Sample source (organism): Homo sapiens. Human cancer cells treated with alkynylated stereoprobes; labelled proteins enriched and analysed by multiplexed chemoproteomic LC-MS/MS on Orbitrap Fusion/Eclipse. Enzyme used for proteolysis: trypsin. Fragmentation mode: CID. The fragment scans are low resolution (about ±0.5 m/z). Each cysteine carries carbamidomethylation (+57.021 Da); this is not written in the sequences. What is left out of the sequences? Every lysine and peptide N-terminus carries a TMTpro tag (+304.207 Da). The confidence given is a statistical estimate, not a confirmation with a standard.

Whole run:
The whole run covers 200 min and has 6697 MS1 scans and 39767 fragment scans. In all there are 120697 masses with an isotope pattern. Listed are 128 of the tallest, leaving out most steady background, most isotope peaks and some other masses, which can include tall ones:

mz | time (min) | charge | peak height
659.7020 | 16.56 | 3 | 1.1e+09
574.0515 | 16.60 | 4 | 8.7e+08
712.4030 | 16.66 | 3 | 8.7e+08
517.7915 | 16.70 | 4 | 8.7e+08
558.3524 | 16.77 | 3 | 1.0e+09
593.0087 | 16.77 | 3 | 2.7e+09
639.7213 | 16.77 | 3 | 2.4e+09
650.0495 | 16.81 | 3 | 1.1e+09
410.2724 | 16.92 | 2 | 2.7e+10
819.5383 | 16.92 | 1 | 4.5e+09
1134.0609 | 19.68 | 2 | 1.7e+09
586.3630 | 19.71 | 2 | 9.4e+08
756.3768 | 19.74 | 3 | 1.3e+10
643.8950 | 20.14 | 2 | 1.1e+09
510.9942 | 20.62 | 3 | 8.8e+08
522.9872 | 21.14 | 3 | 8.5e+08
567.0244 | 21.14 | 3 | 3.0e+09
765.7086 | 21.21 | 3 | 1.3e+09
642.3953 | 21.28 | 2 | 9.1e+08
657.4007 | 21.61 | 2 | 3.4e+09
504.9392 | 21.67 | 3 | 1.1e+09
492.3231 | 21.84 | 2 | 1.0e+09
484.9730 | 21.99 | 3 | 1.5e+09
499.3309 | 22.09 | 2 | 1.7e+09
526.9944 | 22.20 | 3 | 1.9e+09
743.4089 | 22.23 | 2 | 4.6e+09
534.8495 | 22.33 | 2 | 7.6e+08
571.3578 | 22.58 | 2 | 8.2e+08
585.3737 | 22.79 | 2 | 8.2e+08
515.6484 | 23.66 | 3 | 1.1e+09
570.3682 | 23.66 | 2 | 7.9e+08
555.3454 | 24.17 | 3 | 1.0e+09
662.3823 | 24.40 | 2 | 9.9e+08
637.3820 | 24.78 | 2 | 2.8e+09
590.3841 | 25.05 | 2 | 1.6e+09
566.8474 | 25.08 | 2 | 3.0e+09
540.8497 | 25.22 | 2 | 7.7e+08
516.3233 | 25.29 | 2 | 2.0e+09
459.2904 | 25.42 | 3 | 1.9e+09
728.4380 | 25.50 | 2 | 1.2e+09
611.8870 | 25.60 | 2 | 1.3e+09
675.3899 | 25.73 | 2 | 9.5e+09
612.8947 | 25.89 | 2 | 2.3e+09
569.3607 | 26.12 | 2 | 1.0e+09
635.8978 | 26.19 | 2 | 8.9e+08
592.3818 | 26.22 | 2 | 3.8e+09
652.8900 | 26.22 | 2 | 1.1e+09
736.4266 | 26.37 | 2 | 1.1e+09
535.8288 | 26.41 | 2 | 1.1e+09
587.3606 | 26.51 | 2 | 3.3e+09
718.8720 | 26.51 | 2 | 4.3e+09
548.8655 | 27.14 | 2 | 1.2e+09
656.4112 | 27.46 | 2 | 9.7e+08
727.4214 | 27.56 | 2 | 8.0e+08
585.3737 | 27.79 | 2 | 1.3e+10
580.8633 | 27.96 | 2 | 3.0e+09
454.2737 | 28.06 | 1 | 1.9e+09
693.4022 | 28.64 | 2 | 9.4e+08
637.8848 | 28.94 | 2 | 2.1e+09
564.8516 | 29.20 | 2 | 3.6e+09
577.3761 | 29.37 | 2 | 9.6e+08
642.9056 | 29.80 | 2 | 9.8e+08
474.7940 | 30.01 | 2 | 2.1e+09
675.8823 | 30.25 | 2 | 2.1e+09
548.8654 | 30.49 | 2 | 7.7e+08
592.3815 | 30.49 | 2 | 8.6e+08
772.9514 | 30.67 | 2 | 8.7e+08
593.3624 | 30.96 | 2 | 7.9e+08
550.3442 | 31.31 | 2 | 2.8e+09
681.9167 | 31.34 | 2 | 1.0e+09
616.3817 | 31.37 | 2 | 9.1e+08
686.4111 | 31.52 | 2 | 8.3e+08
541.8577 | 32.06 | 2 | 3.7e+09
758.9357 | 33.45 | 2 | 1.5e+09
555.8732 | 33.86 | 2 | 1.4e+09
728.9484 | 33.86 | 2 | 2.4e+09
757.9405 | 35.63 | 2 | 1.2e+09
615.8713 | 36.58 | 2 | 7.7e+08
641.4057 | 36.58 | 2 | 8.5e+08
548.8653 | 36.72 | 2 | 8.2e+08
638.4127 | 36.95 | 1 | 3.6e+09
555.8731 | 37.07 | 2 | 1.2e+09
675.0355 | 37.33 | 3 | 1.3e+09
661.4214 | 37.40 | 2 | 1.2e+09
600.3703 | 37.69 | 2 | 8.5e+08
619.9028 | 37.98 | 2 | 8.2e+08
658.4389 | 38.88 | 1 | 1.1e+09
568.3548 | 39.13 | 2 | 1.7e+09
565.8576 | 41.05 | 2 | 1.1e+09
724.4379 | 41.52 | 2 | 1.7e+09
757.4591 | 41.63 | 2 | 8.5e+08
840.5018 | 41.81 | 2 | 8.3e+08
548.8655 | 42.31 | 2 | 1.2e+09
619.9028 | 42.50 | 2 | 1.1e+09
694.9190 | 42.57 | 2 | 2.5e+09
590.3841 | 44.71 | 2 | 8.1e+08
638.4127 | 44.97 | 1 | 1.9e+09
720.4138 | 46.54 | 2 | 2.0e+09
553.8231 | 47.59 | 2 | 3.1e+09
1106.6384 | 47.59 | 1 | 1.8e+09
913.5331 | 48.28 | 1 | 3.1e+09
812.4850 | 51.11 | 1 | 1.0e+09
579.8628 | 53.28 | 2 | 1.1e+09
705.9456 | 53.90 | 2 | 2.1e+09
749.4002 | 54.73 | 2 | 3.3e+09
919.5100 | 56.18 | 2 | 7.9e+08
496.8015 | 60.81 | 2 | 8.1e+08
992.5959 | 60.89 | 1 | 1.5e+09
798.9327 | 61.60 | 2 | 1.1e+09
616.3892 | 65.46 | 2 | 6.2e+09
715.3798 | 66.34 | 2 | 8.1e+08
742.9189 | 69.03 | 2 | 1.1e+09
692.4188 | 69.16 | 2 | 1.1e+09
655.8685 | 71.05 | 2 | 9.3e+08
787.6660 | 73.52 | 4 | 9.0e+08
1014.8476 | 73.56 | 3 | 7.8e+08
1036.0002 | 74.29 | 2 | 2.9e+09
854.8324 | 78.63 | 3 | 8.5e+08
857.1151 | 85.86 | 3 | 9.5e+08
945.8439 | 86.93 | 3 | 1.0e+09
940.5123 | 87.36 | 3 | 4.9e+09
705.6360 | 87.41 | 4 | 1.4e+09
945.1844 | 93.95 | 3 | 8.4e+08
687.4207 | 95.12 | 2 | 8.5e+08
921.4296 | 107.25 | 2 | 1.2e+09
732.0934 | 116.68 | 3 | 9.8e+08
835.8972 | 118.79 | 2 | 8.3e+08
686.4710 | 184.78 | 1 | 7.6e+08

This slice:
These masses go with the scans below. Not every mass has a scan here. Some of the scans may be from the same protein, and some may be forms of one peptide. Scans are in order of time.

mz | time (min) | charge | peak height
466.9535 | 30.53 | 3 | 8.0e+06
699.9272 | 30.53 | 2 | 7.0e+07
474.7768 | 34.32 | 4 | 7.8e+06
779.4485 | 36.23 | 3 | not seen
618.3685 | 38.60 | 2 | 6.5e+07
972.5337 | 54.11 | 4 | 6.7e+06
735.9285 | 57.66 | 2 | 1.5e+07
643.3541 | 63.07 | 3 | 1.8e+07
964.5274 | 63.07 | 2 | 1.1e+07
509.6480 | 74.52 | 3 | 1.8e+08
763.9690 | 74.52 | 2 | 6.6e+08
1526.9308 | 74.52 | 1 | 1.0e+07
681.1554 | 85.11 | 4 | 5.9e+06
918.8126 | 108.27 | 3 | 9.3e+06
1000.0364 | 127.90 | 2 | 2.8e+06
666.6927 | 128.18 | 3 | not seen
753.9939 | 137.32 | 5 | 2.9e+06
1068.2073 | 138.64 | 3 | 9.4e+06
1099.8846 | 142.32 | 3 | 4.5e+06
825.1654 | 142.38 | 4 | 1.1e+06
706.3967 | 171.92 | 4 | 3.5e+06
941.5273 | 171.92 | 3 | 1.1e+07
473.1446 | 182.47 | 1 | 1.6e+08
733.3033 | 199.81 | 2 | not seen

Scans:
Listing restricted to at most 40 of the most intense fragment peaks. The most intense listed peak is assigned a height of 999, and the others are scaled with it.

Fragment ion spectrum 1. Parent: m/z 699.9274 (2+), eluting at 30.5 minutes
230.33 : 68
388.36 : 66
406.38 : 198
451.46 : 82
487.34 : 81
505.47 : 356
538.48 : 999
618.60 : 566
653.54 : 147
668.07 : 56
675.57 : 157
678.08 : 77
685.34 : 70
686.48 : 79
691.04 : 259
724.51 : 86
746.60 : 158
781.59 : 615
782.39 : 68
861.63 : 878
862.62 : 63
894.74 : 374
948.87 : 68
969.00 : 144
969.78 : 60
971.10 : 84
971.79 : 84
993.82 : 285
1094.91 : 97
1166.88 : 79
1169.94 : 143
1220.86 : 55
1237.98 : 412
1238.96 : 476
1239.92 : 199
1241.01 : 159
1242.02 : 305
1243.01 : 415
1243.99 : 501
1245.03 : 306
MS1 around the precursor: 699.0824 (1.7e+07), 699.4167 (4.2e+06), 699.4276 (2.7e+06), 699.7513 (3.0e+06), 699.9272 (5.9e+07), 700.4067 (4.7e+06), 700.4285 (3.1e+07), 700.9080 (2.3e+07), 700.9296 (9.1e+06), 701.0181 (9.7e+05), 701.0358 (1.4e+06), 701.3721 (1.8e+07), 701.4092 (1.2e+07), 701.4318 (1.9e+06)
Peak annotations: 451.46: y1, 538.48: y2, 653.54: y3, 724.51: y4, 781.59: y5, 894.74: y6, 993.82: y7, 406.38: b1, 505.47: b2, 618.60: b3, 675.57: b4, 746.60: b5, 861.63: b6, 487.34: b2-H2O, 691.04: parent-H2O^2, 862.62: b6 13C
Proposed sequence: TVLGADSK
Estimated confidence: high

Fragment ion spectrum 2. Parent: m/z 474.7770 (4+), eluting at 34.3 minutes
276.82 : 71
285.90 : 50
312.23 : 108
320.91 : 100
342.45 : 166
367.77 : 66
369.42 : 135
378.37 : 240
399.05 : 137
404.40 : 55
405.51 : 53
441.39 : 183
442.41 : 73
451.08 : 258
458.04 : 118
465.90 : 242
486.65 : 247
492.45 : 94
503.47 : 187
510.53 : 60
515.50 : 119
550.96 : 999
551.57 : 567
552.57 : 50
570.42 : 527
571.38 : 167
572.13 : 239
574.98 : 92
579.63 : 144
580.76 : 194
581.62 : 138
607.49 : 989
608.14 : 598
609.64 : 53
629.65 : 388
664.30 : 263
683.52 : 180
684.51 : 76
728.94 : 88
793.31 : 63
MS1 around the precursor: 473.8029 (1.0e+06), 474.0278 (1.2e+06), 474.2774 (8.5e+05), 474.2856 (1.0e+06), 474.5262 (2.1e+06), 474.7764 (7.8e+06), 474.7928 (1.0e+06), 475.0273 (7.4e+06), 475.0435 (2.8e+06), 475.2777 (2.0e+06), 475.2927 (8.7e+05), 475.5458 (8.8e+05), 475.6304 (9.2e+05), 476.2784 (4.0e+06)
Peak annotations: 312.23: y2, 441.39: y3, 570.42: y4, 285.90: y4^2, 683.52: y5, 342.45: y5^2, 399.05: y6^2, 580.76: y9^2, 369.42: b1^2, 451.08: b2^2, 486.65: b3^2, 550.96: b4^2, 607.49: b5^2, 664.30: b6^2, 793.31: b8^2, 574.98: b9^3, 442.41: y3 13C, 571.38: y4 13C, 684.51: y5 13C
Proposed sequence: KYAELLEEHR
Estimated confidence: high

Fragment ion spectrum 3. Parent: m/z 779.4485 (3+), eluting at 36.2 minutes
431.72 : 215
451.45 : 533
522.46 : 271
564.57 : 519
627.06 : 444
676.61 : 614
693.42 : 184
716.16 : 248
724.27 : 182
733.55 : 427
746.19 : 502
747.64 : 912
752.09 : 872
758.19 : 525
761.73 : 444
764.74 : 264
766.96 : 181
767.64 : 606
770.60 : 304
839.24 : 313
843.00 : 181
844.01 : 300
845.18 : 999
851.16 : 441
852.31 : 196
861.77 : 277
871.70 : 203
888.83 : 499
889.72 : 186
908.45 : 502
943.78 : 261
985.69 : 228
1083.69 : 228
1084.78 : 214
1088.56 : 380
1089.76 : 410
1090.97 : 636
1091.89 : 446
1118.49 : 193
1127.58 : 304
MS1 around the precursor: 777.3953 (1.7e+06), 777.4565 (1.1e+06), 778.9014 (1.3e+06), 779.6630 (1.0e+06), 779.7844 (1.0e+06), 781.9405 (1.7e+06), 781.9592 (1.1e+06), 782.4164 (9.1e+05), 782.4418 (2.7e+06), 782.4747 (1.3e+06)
Peak annotations: 451.45: y1, 522.46: y2, 871.70: y5, 985.69: y6, 627.06: b6^2, 676.61: b7^2, 733.55: b8^2, 943.78: b12^2, 908.45: y11^2 or b11^2
Proposed sequence: TDKAEVVNGYEAK
Estimated confidence: high

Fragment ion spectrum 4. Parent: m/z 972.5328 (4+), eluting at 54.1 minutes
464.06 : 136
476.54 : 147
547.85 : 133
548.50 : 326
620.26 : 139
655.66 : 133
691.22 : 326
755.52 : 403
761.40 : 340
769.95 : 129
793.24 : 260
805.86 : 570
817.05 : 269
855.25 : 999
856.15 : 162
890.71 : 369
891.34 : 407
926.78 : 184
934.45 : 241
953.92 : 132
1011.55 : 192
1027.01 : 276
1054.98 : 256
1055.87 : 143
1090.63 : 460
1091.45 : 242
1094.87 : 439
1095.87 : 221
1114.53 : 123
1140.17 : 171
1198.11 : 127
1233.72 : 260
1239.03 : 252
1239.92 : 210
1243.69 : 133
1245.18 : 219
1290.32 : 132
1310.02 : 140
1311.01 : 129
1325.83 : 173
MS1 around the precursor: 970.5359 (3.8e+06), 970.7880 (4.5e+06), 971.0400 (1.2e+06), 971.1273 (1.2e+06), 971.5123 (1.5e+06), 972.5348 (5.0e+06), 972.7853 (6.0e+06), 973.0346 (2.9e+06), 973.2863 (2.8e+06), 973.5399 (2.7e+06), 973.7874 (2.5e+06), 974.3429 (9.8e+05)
Peak annotations: 548.50: y2, 926.78: y6, 464.06: y6^2, 1094.87: y8, 1239.03: y10, 620.26: y10^2, 1310.02: y11, 1011.55: y19^2, 1054.98: y20^2, 476.54: b3^2, 691.22: b8^2, 805.86: b11^2, 855.25: b12^2, 890.71: b13^2, 934.45: b14^2, 1027.01: b17^2, 1198.11: b20^2, 655.66: y11^2 or y18^3, 1095.87: y8 13C, 1239.92: y10 13C, 1311.01: y11 13C
Proposed sequence: KVDEGAGDSAAVASGGAQTLALAGSPAPSGHPK
Estimated confidence: high

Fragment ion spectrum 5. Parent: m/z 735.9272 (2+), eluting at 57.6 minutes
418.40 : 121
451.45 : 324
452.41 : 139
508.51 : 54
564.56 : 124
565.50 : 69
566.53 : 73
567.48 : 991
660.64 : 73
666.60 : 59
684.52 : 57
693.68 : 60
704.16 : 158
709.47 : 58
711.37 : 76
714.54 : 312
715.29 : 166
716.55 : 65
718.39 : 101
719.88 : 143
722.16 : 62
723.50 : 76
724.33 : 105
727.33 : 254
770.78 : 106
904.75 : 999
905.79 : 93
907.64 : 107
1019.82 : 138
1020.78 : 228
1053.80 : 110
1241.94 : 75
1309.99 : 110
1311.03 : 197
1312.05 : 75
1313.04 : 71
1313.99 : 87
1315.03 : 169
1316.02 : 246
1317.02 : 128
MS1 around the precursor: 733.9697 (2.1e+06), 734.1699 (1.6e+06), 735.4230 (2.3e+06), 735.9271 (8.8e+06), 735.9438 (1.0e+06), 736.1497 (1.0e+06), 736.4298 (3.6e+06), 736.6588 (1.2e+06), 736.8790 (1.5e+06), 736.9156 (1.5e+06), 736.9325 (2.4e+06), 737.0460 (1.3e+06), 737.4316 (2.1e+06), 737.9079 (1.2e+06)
Peak annotations: 451.45: y1, 564.56: y2, 693.68: y3, 904.75: y5, 1019.82: y6, 452.41: b1, 567.48: b2, 907.64: b5, 1020.78: b6, 727.33: parent-H2O^2, 905.79: y5 13C
Proposed sequence: FDPNEIK
Estimated confidence: medium
Competing matches: FDPENIK, very low

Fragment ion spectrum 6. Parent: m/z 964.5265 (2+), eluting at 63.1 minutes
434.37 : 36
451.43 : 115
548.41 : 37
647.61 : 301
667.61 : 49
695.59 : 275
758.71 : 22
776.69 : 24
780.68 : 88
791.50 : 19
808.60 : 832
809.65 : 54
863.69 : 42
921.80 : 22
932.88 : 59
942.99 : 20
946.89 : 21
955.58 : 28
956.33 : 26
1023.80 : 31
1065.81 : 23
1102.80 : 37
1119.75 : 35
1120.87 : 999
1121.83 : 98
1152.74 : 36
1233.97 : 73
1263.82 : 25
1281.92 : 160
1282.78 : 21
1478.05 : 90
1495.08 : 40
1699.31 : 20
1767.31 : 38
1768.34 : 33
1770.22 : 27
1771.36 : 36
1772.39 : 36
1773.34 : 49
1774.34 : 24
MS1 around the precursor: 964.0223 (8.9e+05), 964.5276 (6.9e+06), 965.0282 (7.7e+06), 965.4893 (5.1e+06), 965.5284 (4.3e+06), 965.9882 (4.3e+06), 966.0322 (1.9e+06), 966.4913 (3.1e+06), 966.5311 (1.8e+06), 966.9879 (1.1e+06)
Peak annotations: 451.43: y1, 647.61: y3, 776.69: y4, 863.69: y5, 1023.80: y6, 1120.87: y7, 1233.97: y8, 1495.08: y10, 548.41: b2, 695.59: b3, 808.60: b4, 1065.81: b6, 1152.74: b7, 1281.92: b8, 758.71: y4-H2O, 1102.80: y7-H2O, 791.50: b4-NH3, 1263.82: b8-H2O, 667.61: a3, 780.68: a4, 1478.05: b10 or y10-NH3, 809.65: b4 13C, 1121.83: y7 13C, 1282.78: b8 13C
Proposed sequence: ENFIPCSEPVK
Estimated confidence: high

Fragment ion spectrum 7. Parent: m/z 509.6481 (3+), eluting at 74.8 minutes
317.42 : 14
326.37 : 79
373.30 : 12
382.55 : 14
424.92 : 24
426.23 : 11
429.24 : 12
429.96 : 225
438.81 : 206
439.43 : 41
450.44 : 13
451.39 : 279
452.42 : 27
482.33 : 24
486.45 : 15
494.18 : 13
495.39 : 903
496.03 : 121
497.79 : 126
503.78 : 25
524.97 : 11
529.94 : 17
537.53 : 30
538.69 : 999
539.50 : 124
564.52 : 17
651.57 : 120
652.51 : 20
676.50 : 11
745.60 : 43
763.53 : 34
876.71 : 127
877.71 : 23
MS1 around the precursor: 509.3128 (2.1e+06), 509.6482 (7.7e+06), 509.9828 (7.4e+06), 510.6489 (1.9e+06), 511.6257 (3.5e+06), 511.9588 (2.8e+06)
Peak annotations: 451.39: y1, 651.57: y3, 326.37: y3^2, 676.50: b3, 763.53: b4, 876.71: b5, 438.81: b5^2, 495.39: b6^2, 745.60: b4-H2O, 429.96: b5-H2O^2, 503.78: parent-H2O^3, 452.42: y1 13C, 652.51: y3 13C, 877.71: b5 13C
Proposed sequence: ELESIISK
Estimated confidence: fairly high

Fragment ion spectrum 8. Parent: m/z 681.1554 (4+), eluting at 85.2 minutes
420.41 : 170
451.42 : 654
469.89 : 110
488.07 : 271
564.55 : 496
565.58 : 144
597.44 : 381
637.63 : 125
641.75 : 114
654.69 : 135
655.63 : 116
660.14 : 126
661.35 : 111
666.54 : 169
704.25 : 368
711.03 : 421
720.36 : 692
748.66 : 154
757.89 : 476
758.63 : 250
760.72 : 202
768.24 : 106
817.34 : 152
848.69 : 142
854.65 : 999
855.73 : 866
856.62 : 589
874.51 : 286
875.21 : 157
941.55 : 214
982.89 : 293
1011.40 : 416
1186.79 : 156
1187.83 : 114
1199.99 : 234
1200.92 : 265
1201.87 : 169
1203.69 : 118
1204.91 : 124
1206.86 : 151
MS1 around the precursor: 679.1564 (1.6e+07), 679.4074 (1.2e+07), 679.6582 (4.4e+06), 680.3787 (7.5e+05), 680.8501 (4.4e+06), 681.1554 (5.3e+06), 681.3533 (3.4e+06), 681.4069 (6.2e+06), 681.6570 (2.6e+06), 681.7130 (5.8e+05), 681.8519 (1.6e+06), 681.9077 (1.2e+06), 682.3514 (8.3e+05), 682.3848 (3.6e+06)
Peak annotations: 451.42: y1, 564.55: y2, 758.63: y4, 488.07: y6^2, 420.41: b1, 597.44: b5^2, 654.69: b6^2, 704.25: b7^2, 760.72: b8^2, 817.34: b9^2, 874.51: b10^2, 982.89: b12^2, 1011.40: b13^2, 720.36: b14^3, 757.89: b15^3, 565.58: y2 13C
Proposed sequence: DLKLDNVLLDSEGHIK
Estimated confidence: high

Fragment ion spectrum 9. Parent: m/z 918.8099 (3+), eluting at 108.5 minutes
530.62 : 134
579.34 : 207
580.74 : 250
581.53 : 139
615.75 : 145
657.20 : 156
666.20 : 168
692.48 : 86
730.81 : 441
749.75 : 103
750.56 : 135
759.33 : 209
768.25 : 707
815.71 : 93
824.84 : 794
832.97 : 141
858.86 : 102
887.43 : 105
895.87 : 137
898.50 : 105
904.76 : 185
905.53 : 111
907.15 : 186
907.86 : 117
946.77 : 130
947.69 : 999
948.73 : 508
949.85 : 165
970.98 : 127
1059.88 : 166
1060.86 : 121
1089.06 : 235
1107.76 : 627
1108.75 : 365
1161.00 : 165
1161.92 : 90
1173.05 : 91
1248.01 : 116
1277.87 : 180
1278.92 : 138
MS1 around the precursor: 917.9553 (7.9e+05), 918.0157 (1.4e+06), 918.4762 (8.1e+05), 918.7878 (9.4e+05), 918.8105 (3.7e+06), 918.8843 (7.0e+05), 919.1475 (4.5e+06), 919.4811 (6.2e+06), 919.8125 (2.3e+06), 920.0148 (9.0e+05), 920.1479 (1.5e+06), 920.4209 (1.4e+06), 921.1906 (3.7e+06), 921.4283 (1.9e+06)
Peak annotations: 579.34: y5, 692.48: y6, 947.69: y9, 1107.76: y10, 1277.87: y12, 946.77: b6, 1059.88: b7, 1161.00: b8, 1248.01: b9, 768.25: b12^2, 824.84: b13^2, 904.76: b14^2, 1089.06: b18^2, 730.81: b11-H2O^2, 759.33: b12-H2O^2, 895.87: b14-H2O^2, 815.71: b5-H2O or b13-H2O^2, 948.73: y9 13C, 1060.86: b7 13C, 1108.75: y10 13C, 1161.92: b8 13C, 1278.92: y12 13C
Proposed sequence: AIQESLLTSTEGLCPSALSETSR
Estimated confidence: fairly high

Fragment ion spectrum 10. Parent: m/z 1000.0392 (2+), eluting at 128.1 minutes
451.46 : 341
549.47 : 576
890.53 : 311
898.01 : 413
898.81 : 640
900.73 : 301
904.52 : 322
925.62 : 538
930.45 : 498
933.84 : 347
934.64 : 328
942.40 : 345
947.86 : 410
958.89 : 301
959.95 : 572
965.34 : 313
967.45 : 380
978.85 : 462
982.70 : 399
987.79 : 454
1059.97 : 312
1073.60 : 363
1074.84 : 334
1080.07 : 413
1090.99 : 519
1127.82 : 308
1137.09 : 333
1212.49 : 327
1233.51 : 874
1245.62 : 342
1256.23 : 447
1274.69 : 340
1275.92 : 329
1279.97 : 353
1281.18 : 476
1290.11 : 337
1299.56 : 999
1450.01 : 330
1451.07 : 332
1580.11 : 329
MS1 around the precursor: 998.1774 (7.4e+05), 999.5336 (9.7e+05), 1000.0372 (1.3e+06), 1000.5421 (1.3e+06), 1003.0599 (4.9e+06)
Peak annotations: 549.47: y4, 1279.97: y11, 904.52: b6
Proposed sequence: DVAENAGLFIDFVQR with an M+1 precursor
Estimated confidence: very low
Competing matches: MSDTWSSIQAHK, very low

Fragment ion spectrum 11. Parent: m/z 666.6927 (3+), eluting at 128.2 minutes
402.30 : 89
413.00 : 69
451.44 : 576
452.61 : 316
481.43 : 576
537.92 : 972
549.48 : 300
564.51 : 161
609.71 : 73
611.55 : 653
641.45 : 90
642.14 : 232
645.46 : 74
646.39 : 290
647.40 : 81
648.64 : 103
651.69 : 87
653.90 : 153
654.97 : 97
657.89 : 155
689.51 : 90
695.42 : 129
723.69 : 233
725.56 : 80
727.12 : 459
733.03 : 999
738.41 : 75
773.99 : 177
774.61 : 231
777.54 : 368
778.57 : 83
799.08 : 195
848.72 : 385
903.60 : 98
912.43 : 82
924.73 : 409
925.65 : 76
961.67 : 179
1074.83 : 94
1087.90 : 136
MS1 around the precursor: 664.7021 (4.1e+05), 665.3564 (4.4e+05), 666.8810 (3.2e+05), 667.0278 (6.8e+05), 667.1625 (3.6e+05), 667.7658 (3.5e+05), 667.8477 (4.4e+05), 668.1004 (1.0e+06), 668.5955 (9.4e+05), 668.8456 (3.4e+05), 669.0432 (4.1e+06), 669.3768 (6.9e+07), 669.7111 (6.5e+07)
Peak annotations: 402.30: y3, 549.48: y4, 777.54: y6, 924.73: y7, 961.67: b7, 481.43: b7^2, 1074.83: b8, 537.92: b8^2, 611.55: b9^2, 725.56: b11^2, 799.08: b12^2, 848.72: b13^2, 912.43: b14^2, 646.39: y5-H2O, 903.60: b14-H2O^2, 647.40: y5-H2O 13C, 778.57: y6 13C, 925.65: y7 13C
Proposed sequence: DVAENAGLFIDFVQR
Estimated confidence: fairly high

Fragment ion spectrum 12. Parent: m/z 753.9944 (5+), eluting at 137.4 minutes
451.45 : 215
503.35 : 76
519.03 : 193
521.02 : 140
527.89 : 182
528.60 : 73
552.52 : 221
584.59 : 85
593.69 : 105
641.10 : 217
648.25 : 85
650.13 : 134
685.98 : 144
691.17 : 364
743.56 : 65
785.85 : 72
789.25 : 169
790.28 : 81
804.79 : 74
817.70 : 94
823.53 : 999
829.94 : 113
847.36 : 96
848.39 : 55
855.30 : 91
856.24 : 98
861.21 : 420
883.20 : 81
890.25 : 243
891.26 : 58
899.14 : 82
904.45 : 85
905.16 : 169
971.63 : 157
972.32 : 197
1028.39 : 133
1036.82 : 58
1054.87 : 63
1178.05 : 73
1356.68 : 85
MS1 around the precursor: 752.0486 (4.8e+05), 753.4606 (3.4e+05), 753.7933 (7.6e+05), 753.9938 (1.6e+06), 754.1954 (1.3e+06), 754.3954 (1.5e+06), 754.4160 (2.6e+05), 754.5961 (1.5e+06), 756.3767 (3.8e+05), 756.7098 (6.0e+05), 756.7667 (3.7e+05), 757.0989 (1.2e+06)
Peak annotations: 451.45: y1, 552.52: y2, 527.89: y6^2, 650.13: y8^2, 856.24: y12^2, 503.35: b2, 521.02: b7^2, 691.17: b10^2, 789.25: b12^2, 890.25: b14^2, 971.63: b15^2, 1028.39: b16^2, 1178.05: b19^2, 1356.68: b22^2
Proposed sequence: VVLHDGDPNEPVSDYINANIIMPEFETK with an M+1 precursor
Estimated confidence: medium
Competing matches: VVLHDGDPN(+0.98)EPVSDYINANIIMPEFETK, very low

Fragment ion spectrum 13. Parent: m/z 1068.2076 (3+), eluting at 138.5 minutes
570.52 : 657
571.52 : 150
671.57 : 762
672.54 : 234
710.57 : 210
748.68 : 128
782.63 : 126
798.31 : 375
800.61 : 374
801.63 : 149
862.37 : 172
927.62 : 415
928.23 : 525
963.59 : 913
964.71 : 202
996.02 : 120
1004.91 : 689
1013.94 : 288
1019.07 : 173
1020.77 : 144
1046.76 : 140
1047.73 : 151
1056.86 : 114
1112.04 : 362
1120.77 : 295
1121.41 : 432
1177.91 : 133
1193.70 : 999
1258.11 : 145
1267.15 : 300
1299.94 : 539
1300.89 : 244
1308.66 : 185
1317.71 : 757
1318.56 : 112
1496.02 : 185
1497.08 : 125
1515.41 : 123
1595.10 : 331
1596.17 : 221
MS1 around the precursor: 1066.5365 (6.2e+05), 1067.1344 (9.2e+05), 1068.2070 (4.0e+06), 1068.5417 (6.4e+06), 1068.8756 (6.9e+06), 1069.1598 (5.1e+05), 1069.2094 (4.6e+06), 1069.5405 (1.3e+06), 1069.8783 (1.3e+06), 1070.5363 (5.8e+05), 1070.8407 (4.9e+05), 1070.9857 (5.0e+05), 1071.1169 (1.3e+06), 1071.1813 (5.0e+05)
Peak annotations: 570.52: y5, 671.57: y6, 800.61: y7, 963.59: y8, 1177.91: y10, 710.57: b3, 1496.02: b10, 748.68: b10^2, 1595.10: b11, 798.31: b11^2, 862.37: b12^2, 927.62: b13^2, 1013.94: b15^2, 1120.77: b17^2, 782.63: y7-H2O, 1046.76: y9-H2O, 1047.73: y9-NH3, 1004.91: b15-H2O^2, 571.52: y5 13C, 672.54: y6 13C, 801.63: y7 13C, 964.71: y8 13C, 1497.08: b10 13C, 1596.17: b11 13C
Proposed sequence: YNQPFEDTPVVQMATLTYETPQGLR
Estimated confidence: fairly high

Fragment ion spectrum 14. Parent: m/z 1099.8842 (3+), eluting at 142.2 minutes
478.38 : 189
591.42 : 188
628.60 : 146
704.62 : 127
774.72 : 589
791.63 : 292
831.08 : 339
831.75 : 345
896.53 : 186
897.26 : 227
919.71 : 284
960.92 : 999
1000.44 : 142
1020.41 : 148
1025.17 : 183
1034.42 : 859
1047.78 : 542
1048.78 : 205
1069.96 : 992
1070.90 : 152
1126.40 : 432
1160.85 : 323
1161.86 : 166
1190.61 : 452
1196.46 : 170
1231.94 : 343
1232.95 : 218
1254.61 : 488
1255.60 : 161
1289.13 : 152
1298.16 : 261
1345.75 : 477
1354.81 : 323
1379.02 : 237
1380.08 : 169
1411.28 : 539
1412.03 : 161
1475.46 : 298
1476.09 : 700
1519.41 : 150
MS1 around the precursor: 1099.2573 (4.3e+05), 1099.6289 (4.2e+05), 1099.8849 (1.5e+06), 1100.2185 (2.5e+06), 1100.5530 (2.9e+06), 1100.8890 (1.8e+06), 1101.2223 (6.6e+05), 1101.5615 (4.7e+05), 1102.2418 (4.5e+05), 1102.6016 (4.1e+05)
Peak annotations: 478.38: y4, 591.42: y5, 704.62: y6, 791.63: y7, 919.71: y8, 1047.78: y9, 1160.85: y10, 1231.94: y11, 1379.02: y12, 628.60: b8^2, 774.72: b10^2, 831.08: b11^2, 896.53: b12^2, 1034.42: b14^2, 1069.96: b15^2, 1126.40: b16^2, 1254.61: b18^2, 1475.46: b22^2, 1025.17: b14-H2O^2, 960.92: b13^2 or y24^3, 1048.78: y9 13C, 1161.86: y10 13C, 1232.95: y11 13C, 1380.08: y12 13C
Proposed sequence: NVHLQDEDYEIMQFAIQQSLLESSR
Estimated confidence: high

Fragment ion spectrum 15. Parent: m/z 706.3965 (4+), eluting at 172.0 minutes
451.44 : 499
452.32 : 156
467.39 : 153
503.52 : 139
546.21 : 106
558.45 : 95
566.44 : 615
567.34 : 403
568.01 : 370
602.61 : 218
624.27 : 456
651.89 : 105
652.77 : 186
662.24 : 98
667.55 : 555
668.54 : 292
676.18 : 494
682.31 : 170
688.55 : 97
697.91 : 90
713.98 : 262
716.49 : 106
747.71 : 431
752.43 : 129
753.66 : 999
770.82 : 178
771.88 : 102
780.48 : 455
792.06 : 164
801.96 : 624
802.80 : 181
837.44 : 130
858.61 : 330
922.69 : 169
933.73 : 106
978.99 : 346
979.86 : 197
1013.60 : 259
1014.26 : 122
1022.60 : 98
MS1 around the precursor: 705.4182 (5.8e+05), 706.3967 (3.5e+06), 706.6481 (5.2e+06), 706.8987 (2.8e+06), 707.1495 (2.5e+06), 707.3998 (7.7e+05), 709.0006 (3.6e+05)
Peak annotations: 451.44: y1, 566.44: y2, 667.55: y3, 780.48: y4, 933.73: b5, 978.99: b14^2, 452.32: y1 13C, 668.54: y3 13C
Proposed sequence: LQEEEAELQQVLQLSLTDK
Estimated confidence: fairly high

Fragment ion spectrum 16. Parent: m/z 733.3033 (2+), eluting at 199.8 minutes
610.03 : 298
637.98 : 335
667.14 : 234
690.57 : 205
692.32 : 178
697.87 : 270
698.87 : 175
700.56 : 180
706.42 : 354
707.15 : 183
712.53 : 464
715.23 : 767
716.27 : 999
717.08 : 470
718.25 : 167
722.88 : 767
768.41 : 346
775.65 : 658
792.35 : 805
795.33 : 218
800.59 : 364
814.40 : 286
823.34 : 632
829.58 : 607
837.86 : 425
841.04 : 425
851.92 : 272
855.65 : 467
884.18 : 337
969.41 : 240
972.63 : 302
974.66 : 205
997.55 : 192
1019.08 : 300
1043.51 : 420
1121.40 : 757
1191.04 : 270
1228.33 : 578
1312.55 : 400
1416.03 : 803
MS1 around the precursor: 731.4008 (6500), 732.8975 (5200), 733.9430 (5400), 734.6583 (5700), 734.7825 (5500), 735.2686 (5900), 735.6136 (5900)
Peak annotations: none
Proposed sequence: unknown

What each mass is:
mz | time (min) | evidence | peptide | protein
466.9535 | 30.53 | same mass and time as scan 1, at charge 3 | TVLGADSK | HJURP
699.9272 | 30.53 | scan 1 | TVLGADSK | HJURP
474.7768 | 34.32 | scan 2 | KYAELLEEHR | TXLNA
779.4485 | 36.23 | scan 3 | TDKAEVVNGYEAK | ANKRD13A
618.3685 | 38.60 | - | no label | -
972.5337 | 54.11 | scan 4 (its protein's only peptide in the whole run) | KVDEGAGDSAAVASGGAQTLALAGSPAPSGHPK | OGFR (rests on one peptide)
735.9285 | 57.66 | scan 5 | FDPNEIK (uncertain) | RPL12, if the peptide is right
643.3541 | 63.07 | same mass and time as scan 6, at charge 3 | ENFIPCSEPVK | HJURP
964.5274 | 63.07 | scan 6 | ENFIPCSEPVK | HJURP
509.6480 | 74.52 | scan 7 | ELESIISK | CD38
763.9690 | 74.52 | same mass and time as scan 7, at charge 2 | ELESIISK | CD38
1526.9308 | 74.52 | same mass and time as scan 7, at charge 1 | ELESIISK | CD38
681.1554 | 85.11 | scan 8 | DLKLDNVLLDSEGHIK | PRKCI
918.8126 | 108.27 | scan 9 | AIQESLLTSTEGLCPSALSETSR | ANKRD13A
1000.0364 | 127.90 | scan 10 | DVAENAGLFIDFVQR with an M+1 precursor (only a guess) | POGZ, if the peptide is right
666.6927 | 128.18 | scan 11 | DVAENAGLFIDFVQR | POGZ
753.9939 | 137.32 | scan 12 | VVLHDGDPNEPVSDYINANIIMPEFETK with an M+1 precursor (uncertain) | PTPN11
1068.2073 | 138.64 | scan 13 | YNQPFEDTPVVQMATLTYETPQGLR | HJURP
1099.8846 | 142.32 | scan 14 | NVHLQDEDYEIMQFAIQQSLLESSR | ANKRD13A
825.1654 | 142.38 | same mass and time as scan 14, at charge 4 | NVHLQDEDYEIMQFAIQQSLLESSR | ANKRD13A
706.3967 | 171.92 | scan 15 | LQEEEAELQQVLQLSLTDK | ANKRD13A
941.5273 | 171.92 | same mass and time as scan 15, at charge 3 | LQEEEAELQQVLQLSLTDK | ANKRD13A
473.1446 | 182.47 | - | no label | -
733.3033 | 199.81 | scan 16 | no label | -

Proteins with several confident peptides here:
- Scans 1, 6 and 13: 3 peptides of Holliday junction recognition protein (HJURP, Q8NCD3). These scans cover residues 40-64, 108-115 and 322-332 of its 748 residues.
- Scans 3, 9, 14 and 15: 4 peptides of Ankyrin repeat domain-containing protein 13A (ANKRD13A, Q8IZ07). These scans cover residues 255-267, 477-501, 527-549 and 572-590 of its 590 residues.